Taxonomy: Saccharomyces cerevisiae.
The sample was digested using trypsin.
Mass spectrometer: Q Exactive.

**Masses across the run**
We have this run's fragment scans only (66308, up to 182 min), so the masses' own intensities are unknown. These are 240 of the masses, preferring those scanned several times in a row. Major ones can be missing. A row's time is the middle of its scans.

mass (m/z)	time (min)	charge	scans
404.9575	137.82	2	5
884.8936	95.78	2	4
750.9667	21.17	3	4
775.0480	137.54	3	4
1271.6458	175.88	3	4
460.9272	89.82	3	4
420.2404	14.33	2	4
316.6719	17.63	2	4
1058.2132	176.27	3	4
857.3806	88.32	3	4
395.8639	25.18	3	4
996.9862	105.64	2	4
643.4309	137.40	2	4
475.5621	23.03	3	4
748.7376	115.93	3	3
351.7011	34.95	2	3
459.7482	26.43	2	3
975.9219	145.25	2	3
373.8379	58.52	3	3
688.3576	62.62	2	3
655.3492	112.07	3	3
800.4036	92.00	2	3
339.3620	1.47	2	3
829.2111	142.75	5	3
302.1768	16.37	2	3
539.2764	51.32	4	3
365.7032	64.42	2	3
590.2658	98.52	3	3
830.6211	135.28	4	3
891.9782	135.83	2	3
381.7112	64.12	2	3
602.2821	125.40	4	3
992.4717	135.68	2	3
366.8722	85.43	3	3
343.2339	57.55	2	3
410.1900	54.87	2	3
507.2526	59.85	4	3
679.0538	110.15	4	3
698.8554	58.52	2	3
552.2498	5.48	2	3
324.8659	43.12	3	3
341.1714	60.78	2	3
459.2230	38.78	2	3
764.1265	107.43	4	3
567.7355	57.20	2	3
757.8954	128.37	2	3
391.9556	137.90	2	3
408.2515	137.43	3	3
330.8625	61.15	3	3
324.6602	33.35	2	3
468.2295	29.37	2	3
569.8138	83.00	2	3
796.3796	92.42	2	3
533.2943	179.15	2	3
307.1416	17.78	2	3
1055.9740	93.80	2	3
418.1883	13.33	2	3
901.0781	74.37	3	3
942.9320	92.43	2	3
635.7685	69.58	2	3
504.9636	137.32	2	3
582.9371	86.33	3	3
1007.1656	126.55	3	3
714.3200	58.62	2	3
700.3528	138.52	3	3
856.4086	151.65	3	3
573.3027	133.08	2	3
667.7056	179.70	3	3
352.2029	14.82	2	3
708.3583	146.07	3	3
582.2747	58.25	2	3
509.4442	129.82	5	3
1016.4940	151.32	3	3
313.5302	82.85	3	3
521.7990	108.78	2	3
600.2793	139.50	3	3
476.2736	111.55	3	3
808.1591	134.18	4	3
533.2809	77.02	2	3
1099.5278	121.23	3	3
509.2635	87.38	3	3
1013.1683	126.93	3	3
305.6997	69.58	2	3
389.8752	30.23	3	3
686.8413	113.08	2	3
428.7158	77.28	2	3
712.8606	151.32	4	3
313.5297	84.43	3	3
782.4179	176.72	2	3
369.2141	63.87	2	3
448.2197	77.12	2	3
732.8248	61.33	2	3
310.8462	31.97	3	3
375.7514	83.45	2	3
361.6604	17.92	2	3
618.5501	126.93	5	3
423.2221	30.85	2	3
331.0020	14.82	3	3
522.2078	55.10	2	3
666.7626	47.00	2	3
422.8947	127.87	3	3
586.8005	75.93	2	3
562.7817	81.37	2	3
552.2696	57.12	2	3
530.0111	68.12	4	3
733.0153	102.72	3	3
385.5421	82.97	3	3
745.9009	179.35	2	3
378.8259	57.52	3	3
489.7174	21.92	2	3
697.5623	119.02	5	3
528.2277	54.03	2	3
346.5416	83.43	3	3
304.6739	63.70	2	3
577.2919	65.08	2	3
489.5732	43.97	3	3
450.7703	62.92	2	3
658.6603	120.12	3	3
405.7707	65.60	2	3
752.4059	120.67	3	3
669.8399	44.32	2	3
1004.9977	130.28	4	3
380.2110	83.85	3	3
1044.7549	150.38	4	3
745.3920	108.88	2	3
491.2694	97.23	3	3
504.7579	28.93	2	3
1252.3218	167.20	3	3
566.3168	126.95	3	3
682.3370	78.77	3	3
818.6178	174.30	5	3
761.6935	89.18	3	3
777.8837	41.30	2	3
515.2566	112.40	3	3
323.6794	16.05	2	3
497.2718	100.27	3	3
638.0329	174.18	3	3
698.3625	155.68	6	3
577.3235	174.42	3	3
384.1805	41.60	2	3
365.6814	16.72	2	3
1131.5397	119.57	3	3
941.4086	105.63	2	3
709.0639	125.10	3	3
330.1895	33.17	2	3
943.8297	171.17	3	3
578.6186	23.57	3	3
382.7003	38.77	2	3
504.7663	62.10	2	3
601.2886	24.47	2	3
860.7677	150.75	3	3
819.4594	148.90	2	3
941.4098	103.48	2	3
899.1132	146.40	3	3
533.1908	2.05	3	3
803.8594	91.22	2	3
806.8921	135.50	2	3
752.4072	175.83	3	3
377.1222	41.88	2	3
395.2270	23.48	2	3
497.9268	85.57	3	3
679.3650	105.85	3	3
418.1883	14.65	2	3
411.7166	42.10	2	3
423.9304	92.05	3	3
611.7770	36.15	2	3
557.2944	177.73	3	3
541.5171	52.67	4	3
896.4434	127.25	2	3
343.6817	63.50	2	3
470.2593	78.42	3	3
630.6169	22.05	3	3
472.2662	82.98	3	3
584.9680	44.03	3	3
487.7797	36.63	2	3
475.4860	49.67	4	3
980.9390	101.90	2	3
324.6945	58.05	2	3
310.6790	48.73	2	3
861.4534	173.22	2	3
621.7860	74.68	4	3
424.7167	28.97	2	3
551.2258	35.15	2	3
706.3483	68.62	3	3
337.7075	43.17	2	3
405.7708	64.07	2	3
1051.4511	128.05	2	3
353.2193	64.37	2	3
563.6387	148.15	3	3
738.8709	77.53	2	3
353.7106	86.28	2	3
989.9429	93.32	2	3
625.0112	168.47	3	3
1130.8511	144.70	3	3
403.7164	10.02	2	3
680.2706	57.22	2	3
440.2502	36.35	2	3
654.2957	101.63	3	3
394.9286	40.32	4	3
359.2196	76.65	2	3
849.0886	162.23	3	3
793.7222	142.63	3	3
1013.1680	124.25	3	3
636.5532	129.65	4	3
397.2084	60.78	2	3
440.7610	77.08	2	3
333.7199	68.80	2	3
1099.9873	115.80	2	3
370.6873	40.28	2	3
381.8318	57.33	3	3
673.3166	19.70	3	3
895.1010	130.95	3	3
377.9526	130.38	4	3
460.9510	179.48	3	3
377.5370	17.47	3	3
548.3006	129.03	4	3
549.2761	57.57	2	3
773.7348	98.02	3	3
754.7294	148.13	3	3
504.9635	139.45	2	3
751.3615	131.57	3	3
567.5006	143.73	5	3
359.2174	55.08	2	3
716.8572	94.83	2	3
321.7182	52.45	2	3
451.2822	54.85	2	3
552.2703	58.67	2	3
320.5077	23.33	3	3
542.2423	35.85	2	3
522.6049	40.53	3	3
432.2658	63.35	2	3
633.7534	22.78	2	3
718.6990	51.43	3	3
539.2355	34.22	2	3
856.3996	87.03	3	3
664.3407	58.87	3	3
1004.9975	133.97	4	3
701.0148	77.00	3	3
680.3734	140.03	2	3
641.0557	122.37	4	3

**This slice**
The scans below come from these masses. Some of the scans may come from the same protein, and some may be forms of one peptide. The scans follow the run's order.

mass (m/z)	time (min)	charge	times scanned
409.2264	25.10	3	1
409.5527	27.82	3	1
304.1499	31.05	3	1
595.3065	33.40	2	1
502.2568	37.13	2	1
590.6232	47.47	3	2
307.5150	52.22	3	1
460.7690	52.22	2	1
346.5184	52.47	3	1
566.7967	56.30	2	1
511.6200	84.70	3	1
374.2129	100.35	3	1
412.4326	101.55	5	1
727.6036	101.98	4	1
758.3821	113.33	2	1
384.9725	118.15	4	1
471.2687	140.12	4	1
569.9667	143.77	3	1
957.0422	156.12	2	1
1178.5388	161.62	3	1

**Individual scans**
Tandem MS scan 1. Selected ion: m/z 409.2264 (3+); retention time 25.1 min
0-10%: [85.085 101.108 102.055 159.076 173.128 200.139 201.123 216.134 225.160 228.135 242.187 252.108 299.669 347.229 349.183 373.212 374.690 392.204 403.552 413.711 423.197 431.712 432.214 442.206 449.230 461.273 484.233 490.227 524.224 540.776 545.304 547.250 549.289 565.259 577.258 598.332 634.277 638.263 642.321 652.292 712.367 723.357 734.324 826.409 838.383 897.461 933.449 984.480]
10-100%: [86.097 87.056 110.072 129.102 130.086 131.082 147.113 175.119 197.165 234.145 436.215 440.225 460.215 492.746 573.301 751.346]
Matched peaks:
86.097 → imm. L/I
87.056 → imm. N
101.108 → a1
110.072 → imm. H
129.102 → y1-18
130.086 → y1-17
131.082 → internal-SA-28
147.113 → y1
159.076 → internal-SA
173.128 → internal-IS-28
200.139 → internal-NI-28
201.123 → internal-IS
216.134 → y2-18
225.160 → b2-17
228.135 → internal-NI
234.145 → y2
242.187 → b2
252.108 → internal-NH
299.669 → y5^2
347.229 → y3
374.690 → b7-17^2
403.552 → p-17^3
413.711 → y7^2
431.712 → b8-17^2
432.214 → b8-17^2 isotope
440.225 → b8^2
449.230 → y8^2
461.273 → y4
484.233 → y9-17^2
492.746 → y9^2
540.776 → y10-17^2
549.289 → y10^2
598.332 → y5
712.367 → y6
826.409 → y7
897.461 → y8
984.480 → y9
ID: KISANNHNISK
Confidence in the match: 0.99
Protein: Very-long-chain enoyl-CoA reductase (TSC13, Q99190)

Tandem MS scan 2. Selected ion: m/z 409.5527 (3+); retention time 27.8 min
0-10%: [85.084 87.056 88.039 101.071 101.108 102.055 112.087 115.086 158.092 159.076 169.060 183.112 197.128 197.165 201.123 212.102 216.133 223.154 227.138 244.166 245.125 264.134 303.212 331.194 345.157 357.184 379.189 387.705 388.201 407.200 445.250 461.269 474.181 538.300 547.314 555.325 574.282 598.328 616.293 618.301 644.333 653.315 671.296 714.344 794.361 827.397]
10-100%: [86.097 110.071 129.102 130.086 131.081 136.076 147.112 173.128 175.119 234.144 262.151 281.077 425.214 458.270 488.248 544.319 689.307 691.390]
Compared with scan 1, the neutral mass is about 0.98 Da heavier. Recurring here: that scan's y1, y2, y4 and y5. Shifted by that mass: scan 1's y7 to 827.397.
Matched peaks:
86.097 → imm. L/I
87.056 → imm. N
101.108 → a1
110.071 → imm. H
129.102 → y1-18
130.086 → y1-17
147.112 → y1
216.133 → y2-18
234.144 → y2
357.184 → y6^2
461.269 → y4
488.248 → b9-18^2
598.328 → y5
827.397 → y7
ID: KISANN(deam)HNISK
Confidence in the match: 0.55
Could also be: KISAN(deam)NHNISK (confidence 0.30)
Positional isomers that this scan does not fully resolve.
Protein: Very-long-chain enoyl-CoA reductase (TSC13, Q99190)

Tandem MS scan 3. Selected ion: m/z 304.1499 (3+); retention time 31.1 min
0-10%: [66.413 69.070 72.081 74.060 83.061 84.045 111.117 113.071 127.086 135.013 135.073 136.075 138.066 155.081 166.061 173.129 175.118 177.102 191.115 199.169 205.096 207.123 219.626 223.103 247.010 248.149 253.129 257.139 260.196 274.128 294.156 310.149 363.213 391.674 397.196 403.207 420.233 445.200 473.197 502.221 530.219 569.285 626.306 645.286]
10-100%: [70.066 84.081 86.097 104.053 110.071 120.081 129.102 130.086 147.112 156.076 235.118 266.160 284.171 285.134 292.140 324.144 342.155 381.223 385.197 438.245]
Matched peaks:
70.066 → imm. P
74.060 → y1^2
84.081 → imm. K-17
104.053 → imm. M
110.071 → imm. H
120.081 → imm. F
127.086 → internal-GP-28
129.102 → y1-18
130.086 → y1-17
147.112 → y1
155.081 → internal-GP
177.102 → internal-FG-28
191.115 → y3^2
205.096 → internal-FG
207.123 → internal-PH-28
219.626 → y4^2
235.118 → internal-PH
257.139 → a2
266.160 → y2-18
284.171 → y2
285.134 → b2
292.140 → internal-GPH
324.144 → b3-18
342.155 → b3
363.213 → y3-18
381.223 → y3
420.233 → y4-18
438.245 → y4
445.200 → a4
473.197 → b4
502.221 → a5
530.219 → b5
569.285 → y5
626.306 → y6
ID: HFGMGPHK
Confidence in the match: 0.99
Protein: Large ribosomal subunit protein eL18B (RPL18B, P0CX50)

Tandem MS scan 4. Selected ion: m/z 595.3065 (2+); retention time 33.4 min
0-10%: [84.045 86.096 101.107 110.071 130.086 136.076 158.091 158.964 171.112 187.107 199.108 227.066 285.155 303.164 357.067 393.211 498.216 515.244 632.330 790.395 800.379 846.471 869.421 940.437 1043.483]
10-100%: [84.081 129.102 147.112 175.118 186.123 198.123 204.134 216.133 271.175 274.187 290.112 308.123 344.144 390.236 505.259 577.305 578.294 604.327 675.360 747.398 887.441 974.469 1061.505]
Matched peaks:
84.081 → imm. K-17
101.107 → a1
129.102 → y1-18
130.086 → y1-17
147.112 → y1
171.112 → internal-AV
186.123 → y2-18
187.107 → y2-17
198.123 → b2-18
199.108 → b2-17
204.134 → y2
216.133 → b2
285.155 → b3-18
303.164 → b3
390.236 → y4
498.216 → b5-17
505.259 → y5
515.244 → b5
604.327 → y6
675.360 → y7
790.395 → y8
800.379 → b8
869.421 → y9-18
887.441 → y9
974.469 → y10
1043.483 → b11
1061.505 → y11
ID: KSSPDAVDSVGK
Confidence in the match: 0.99
Protein: Sterol O-acyltransferase 2 (ARE2, P53629)

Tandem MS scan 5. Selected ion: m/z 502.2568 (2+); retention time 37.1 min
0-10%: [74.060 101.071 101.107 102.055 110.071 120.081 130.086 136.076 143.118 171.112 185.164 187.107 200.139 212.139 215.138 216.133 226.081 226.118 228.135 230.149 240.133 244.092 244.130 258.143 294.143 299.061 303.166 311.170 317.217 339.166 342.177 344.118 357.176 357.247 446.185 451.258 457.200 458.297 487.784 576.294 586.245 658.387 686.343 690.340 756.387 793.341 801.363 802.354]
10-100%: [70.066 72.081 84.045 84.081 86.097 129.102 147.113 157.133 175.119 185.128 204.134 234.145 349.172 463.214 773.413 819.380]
Matched peaks:
84.045 → imm. E-18
84.081 → imm. K-17
86.097 → imm. L/I
101.107 → imm. K
102.055 → imm. E
129.102 → y1-18
130.086 → y1-17
147.113 → y1
157.133 → a2
185.128 → b2
200.139 → internal-NI-28
216.133 → y2-18
226.081 → internal-EN-18
228.135 → internal-NI
234.145 → y2
244.092 → internal-EN
339.166 → internal-IEN-18
342.177 → internal-NIN
349.172 → y3
357.176 → internal-IEN
446.185 → y4-17
457.200 → internal-NINN(deam)
463.214 → y4
576.294 → y5
690.340 → y6
802.354 → y7-17
819.380 → y7
ID: AIENINN(deam)SK
Confidence in the match: 0.98
Protein: Ribose-phosphate pyrophosphokinase 3 (PRS3, P38689)

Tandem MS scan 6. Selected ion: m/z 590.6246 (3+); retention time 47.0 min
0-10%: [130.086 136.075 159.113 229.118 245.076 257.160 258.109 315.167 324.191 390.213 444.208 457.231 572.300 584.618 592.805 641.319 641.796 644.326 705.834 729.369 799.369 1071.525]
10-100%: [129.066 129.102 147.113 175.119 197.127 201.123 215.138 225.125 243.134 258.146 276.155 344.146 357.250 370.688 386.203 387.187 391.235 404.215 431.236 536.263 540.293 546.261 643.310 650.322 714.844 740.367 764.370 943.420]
Matched peaks:
129.102 → y1-18
130.086 → y1-17
147.113 → y1
201.123 → internal-VE-28
215.138 → a2
225.125 → b2-18
229.118 → internal-VE
243.134 → b2
245.076 → internal-ED
257.160 → y2-18
258.146 → y2-17
324.191 → b3-18
344.146 → internal-VED
386.203 → y3-17
457.231 → internal-IVED
536.263 → y10^2
540.293 → y4
584.618 → p-18^3
592.805 → y11^2
641.319 → y12-18^2
641.796 → y12-17^2
650.322 → y12^2
705.834 → y13-18^2
714.844 → y13^2
764.370 → y14^2
799.369 → y7
943.420 → y9
1071.525 → y10
ID: EIVEDLKGSSGDHQQK
Confidence in the match: 0.99
Protein: Phospholipid-transporting ATPase DNF2 (DNF2, Q12675)

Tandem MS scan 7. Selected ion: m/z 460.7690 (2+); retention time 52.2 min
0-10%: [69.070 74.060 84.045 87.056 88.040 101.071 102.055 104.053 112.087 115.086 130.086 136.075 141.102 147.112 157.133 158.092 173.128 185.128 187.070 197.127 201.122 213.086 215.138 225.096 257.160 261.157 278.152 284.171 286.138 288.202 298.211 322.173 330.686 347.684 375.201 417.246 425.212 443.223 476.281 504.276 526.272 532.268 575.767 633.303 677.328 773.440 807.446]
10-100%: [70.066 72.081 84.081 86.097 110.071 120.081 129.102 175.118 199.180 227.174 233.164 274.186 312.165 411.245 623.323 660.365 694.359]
Matched peaks:
70.066 → imm. P
72.081 → imm. V
86.097 → imm. L/I
88.040 → imm. D
110.071 → imm. H
112.087 → imm. R-17
157.133 → internal-LA-28
158.092 → y1-17
175.118 → y1
185.128 → internal-LA
199.180 → a2
213.086 → internal-PD
227.174 → b2
298.211 → b3
312.165 → y5^2
347.684 → y6^2
411.245 → y3
526.272 → y4
623.323 → y5
677.328 → y6-17
694.359 → y6
807.446 → y7
ID: LLAPDVHR
Confidence in the match: 0.95
Protein: Ribose-phosphate pyrophosphokinase 3 (PRS3, P38689)

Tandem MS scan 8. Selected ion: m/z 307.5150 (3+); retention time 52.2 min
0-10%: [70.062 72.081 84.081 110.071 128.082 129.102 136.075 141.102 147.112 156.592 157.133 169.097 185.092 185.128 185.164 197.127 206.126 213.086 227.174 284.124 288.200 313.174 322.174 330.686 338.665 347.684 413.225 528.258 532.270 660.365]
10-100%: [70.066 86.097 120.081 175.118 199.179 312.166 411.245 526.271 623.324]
Same neutral mass as scan 7, at another charge and at about the same time. Shared peaks include scan 7's b2, y1, y3, y4, y5, y5^2 and y6^2.
Matched peaks:
70.066 → imm. P
72.081 → imm. V
86.097 → imm. L/I
110.071 → imm. H
141.102 → internal-AP-28
156.592 → y2^2
157.133 → internal-LA-28
169.097 → internal-AP
175.118 → y1
185.092 → internal-PD-28
185.128 → internal-LA
199.179 → a2
206.126 → y3^2
213.086 → internal-PD
227.174 → b2
284.124 → internal-APD
312.166 → y5^2
347.684 → y6^2
411.245 → y3
526.271 → y4
623.324 → y5
ID: LLAPDVHR
Confidence in the match: 0.99
Protein: Ribose-phosphate pyrophosphokinase 3 (PRS3, P38689)

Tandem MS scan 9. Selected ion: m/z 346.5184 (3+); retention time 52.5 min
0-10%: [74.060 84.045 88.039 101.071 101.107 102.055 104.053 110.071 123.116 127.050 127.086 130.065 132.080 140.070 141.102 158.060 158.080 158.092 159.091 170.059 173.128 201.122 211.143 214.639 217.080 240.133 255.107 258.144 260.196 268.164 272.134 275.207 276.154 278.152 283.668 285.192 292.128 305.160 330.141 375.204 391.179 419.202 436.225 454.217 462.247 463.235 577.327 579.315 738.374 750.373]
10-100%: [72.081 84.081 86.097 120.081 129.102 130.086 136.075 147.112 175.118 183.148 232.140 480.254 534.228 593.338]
Matched peaks:
74.060 → y1^2
84.045 → imm. Q-17
84.081 → imm. K-17
86.097 → imm. L/I
88.039 → imm. D
101.071 → imm. Q
101.107 → imm. K
129.102 → y1-18
130.086 → y1-17
136.075 → imm. Y
147.112 → y1
159.091 → imm. W
275.207 → y2
283.668 → y4^2
738.374 → y6
ID: LWGDYQKK
Confidence in the match: 0.90
Protein: Very-long-chain enoyl-CoA reductase (TSC13, Q99190)

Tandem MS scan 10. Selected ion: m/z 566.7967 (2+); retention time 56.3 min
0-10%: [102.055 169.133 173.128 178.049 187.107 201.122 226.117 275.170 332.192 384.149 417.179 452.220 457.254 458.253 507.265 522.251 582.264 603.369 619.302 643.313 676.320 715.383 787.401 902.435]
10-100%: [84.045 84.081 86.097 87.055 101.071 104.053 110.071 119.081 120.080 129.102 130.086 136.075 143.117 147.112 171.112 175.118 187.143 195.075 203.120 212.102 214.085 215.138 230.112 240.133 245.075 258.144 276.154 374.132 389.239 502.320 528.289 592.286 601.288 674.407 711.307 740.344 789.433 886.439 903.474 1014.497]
Matched peaks:
84.045 → imm. E-18
84.081 → imm. K-17
86.097 → imm. L/I
87.055 → imm. N
101.071 → imm. Q
102.055 → imm. E
129.102 → y1-18
130.086 → y1-17
147.112 → y1
212.102 → b2-18
230.112 → b2
258.144 → y2-18
276.154 → y2
389.239 → y3
502.320 → y4
507.265 → y9-18^2
603.369 → y5
674.407 → y6
789.433 → y7
886.439 → y8-17
903.474 → y8
1014.497 → y9-17
ID: TQNDATLLEK
Confidence in the match: 0.99
Protein: Phospholipid-transporting ATPase DNF2 (DNF2, Q12675)

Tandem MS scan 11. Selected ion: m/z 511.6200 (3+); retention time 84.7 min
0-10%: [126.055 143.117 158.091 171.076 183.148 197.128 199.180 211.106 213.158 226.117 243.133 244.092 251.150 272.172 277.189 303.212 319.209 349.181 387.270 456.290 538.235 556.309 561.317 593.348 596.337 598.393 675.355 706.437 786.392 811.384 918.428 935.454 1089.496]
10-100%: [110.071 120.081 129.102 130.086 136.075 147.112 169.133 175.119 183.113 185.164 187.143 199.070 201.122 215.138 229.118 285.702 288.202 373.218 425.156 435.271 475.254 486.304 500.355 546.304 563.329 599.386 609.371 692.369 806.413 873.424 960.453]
Matched peaks:
120.081 → imm. F
129.102 → b2^2
158.091 → y1-17
175.119 → y1
288.202 → y2
435.271 → y3
546.304 → y4-17
563.329 → y4
598.393 → b5
692.369 → y5
806.413 → y6
918.428 → y7-17
935.454 → y7
ID: KKDLLENEQFLR
Confidence in the match: 0.99
Protein: Sterol O-acyltransferase 2 (ARE2, P53629)

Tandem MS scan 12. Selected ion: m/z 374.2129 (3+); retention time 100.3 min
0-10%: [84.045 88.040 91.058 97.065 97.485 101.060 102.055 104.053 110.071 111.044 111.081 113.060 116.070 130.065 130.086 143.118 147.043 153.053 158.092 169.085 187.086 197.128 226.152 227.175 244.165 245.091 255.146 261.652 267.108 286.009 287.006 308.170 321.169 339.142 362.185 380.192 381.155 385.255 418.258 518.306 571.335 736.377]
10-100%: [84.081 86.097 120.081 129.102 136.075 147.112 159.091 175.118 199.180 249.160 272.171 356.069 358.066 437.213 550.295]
Matched peaks:
84.045 → imm. E-18
86.097 → imm. L/I
102.055 → imm. E
110.071 → imm. H
143.118 → a2
158.092 → y1-17
159.091 → imm. W
175.118 → y1
255.146 → y2-17
267.108 → internal-HE
272.171 → y2
308.170 → b3
380.192 → internal-LHE
385.255 → y3
437.213 → b4
550.295 → b5
571.335 → y4
736.377 → b6
ID: GLHEIWIPR
Confidence in the match: 0.99
Protein: Genetic interactor of prohibitins 3, mitochondrial (GEP3, Q08622)

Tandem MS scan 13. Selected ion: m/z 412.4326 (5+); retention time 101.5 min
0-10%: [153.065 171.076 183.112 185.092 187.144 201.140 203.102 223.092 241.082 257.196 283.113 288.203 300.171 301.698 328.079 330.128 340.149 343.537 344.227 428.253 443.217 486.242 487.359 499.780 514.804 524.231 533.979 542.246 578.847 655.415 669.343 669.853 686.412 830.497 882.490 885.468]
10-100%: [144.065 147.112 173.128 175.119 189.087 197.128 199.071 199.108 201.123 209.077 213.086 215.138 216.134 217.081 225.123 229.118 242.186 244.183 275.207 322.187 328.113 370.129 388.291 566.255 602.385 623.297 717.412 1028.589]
Matched peaks:
147.112 → y1
189.087 → a2
199.071 → b2-18
217.081 → b2
244.183 → y4^2
257.196 → y2-18
275.207 → y2
301.698 → y5^2
328.113 → b3-18
330.128 → internal-DDV
343.537 → y9^3
344.227 → internal-SKK
388.291 → y3
443.217 → b8-17^2
487.359 → y4
514.804 → y9^2
533.979 → y14^3
542.246 → internal-PTLDD
578.847 → y10^2
602.385 → y5
686.412 → y12^2
717.412 → y6
830.497 → y7
1028.589 → y9
ID: DTEIDLSKKPTLDDVLKK
Confidence in the match: 0.99
Protein: Very-long-chain enoyl-CoA reductase (TSC13, Q99190)

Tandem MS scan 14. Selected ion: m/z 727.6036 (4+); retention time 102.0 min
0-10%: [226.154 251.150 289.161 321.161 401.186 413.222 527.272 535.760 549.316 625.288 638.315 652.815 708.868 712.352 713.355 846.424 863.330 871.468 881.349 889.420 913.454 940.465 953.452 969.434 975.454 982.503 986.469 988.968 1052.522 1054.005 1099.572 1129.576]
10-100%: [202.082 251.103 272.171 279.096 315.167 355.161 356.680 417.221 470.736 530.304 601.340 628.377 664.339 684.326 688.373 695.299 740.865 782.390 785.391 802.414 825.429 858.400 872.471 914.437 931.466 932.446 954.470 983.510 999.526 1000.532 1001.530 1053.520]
Matched peaks:
202.082 → internal-NS
289.161 → y2
321.161 → b5^2
356.680 → b6^2
413.222 → b7^2
417.221 → y3
470.736 → b8^2
527.272 → b4
530.304 → y4
601.340 → y5
688.373 → y6
712.352 → b6
785.391 → y7-17
802.414 → y7
825.429 → b7
846.424 → y15^2
913.454 → y8-18
914.437 → y8-17
931.466 → y8
940.465 → b8
975.454 → y17-18^2
988.968 → b17^2
ID: KNFHNAIDEFSTKEDSLENSALQNR
Confidence in the match: 0.99
Protein: Phospholipid-transporting ATPase DNF2 (DNF2, Q12675)

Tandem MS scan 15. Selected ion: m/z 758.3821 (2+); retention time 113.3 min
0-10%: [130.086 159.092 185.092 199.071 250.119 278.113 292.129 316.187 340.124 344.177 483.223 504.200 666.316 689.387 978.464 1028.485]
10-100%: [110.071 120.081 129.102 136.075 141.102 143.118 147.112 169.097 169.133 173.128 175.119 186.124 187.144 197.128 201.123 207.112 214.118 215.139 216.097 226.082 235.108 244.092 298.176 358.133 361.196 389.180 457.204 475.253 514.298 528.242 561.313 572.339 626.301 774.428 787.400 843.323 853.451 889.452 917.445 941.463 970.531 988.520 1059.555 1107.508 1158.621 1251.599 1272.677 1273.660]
Matched peaks:
159.092 → imm. W
173.128 → internal-SL-28
175.119 → y1
186.124 → internal-NV-28
201.123 → internal-SL
214.118 → internal-NV
216.097 → a2
226.082 → b2-18
244.092 → b2
340.124 → b3-18
358.133 → b3
361.196 → y2
457.204 → b4
528.242 → b5
561.313 → y4
774.428 → y6
889.452 → y7
988.520 → y8
1059.555 → y9
1158.621 → y10
1272.677 → y11
ID: NENVAVDNVSLWR
Confidence in the match: 0.99
Protein: Phospholipid-transporting ATPase DNF2 (DNF2, Q12675)

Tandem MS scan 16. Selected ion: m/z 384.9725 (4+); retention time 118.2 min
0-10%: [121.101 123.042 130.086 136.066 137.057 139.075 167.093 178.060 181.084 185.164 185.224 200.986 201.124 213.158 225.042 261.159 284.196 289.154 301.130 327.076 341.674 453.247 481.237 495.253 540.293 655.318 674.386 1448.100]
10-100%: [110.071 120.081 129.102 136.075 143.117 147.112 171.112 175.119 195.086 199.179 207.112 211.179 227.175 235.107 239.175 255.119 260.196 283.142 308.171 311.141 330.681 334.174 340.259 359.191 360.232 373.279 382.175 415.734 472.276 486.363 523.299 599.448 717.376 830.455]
Matched peaks:
110.071 → imm. H
120.081 → imm. F
136.075 → imm. Y
143.117 → a2
167.093 → internal-GH-28
171.112 → b2
175.119 → y1
195.086 → internal-GH
199.179 → internal-LI-28
207.112 → internal-AY-28
227.175 → internal-LI
235.107 → internal-AY
261.159 → internal-FL
284.196 → internal-ILG
301.130 → internal-HY
308.171 → internal-LGH
330.681 → y5^2
334.174 → b3
340.259 → internal-LIL
359.191 → y6^2
360.232 → y3
382.175 → internal-AYF
415.734 → y7^2
453.247 → a4
472.276 → y8^2
481.237 → b4
523.299 → y4
717.376 → y6
830.455 → y7
ID: VAYFLILGHYGKR
Confidence in the match: 0.99
Protein: Very-long-chain enoyl-CoA reductase (TSC13, Q99190)

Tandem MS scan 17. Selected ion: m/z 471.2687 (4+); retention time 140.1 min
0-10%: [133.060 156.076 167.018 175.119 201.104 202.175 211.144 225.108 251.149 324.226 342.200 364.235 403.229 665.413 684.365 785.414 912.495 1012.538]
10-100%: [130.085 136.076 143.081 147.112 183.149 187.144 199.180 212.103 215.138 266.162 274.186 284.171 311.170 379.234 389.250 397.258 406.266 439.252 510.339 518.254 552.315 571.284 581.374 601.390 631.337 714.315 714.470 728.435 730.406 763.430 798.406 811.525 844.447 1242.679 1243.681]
Matched peaks:
130.085 → y1-17
143.081 → b2
147.112 → y1
266.162 → y2-18
284.171 → y2
397.258 → y3
510.339 → y4
581.374 → y5
728.435 → y6
763.430 → y13^2
ID: AATLADRLDLNFALIHK
Confidence in the match: 0.99
Protein: Ribose-phosphate pyrophosphokinase 3 (PRS3, P38689)

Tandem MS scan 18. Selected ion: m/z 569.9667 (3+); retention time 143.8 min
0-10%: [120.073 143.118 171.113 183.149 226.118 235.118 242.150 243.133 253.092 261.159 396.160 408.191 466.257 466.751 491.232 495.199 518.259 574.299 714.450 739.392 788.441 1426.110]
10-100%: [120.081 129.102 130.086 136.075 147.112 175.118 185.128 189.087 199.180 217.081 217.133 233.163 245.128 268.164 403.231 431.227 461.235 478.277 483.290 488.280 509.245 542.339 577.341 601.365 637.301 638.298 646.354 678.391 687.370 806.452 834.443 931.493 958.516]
Matched peaks:
120.081 → imm. F
129.102 → y1-18
130.086 → y1-17
136.075 → imm. Y
143.118 → internal-IG-28
147.112 → y1
171.113 → internal-IG
217.133 → internal-PF-28
242.150 → b5^2
245.128 → internal-PF
268.164 → internal-PIG
408.191 → internal-PFY
431.227 → internal-PIGY
466.257 → y7^2
483.290 → b5
646.354 → b6
687.370 → y5
834.443 → y6
931.493 → y7
ID: KSPIGYMPFYTYLK
Confidence in the match: 0.90
Protein: Vacuolar protein sorting-associated protein 16 (VPS16, Q03308)

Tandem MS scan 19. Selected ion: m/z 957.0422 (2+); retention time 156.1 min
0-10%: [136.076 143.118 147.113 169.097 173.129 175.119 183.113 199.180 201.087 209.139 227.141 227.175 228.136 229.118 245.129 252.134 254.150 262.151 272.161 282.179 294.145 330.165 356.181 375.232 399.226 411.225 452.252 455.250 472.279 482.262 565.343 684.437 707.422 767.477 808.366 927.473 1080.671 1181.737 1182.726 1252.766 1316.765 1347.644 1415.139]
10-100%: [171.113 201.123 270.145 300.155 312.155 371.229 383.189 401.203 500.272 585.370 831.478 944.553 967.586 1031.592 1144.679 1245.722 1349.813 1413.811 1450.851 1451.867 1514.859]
Matched peaks: no ion series assigned
ID: not identified

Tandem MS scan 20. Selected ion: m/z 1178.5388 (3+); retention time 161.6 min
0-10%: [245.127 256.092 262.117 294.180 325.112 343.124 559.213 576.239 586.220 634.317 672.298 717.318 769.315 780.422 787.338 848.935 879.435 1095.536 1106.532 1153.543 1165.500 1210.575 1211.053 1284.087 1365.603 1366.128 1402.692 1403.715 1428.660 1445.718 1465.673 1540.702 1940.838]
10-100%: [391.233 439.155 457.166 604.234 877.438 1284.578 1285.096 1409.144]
Matched peaks:
245.127 → internal-PF
256.092 → b3
262.117 → internal-NF
294.180 → y2
325.112 → b4-18
343.124 → b4
391.233 → y3
439.155 → b5-18
457.166 → b5
576.239 → a6
586.220 → b6-18
604.234 → b6
634.317 → y5
717.318 → b7
877.438 → y8
1095.536 → y19^2
1284.087 → y22^2
1284.578 → y22^2 isotope
1409.144 → y24^2
1465.673 → y25^2
ID: (pyro)-QGSSNFISYFDDMSFEHRPSILDGSVNEPFK
Confidence in the match: 0.90
Protein: Sterol O-acyltransferase 2 (ARE2, P53629)

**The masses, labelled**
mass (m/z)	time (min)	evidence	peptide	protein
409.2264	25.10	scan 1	KISANNHNISK	TSC13
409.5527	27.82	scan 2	KISANN(deam)HNISK (site uncertain)	TSC13
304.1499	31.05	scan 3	HFGMGPHK	RPL18B
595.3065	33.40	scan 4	KSSPDAVDSVGK	ARE2
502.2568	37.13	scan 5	AIENINN(deam)SK	PRS3
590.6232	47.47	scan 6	EIVEDLKGSSGDHQQK	DNF2
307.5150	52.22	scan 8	LLAPDVHR	PRS3
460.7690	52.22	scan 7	LLAPDVHR	PRS3
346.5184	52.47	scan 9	LWGDYQKK	TSC13
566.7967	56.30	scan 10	TQNDATLLEK	DNF2
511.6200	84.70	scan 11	KKDLLENEQFLR	ARE2
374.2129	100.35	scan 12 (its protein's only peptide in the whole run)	GLHEIWIPR	GEP3 (rests on one peptide)
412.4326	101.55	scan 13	DTEIDLSKKPTLDDVLKK	TSC13
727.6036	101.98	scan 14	KNFHNAIDEFSTKEDSLENSALQNR	DNF2
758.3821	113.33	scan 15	NENVAVDNVSLWR	DNF2
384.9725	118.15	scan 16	VAYFLILGHYGKR	TSC13
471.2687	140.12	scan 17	AATLADRLDLNFALIHK	PRS3
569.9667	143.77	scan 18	KSPIGYMPFYTYLK	VPS16
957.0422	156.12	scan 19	unlabelled	-
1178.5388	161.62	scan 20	(pyro)-QGSSNFISYFDDMSFEHRPSILDGSVNEPFK	ARE2

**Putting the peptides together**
- Scans 1, 2, 9, 13 and 16: 4 peptides of Very-long-chain enoyl-CoA reductase (TSC13, Q99190). These scans cover residues 14-41, 129-141 and 226-233 of its 310 residues.
- Scans 4, 11 and 20: 3 peptides of Sterol O-acyltransferase 2 (ARE2, P53629). These scans cover residues 4-15, 114-144 and 174-185 of its 642 residues.
- Scans 5, 7, 8 and 17: 3 peptides of Ribose-phosphate pyrophosphokinase 3 (PRS3, P38689). These scans cover residues 8-15, 180-196 and 259-267 of its 320 residues.
- Scans 6, 10, 14 and 15: 4 peptides of Phospholipid-transporting ATPase DNF2 (DNF2, Q12675). These scans cover residues 177-201, 323-335, 795-810 and 929-938 of its 1612 residues.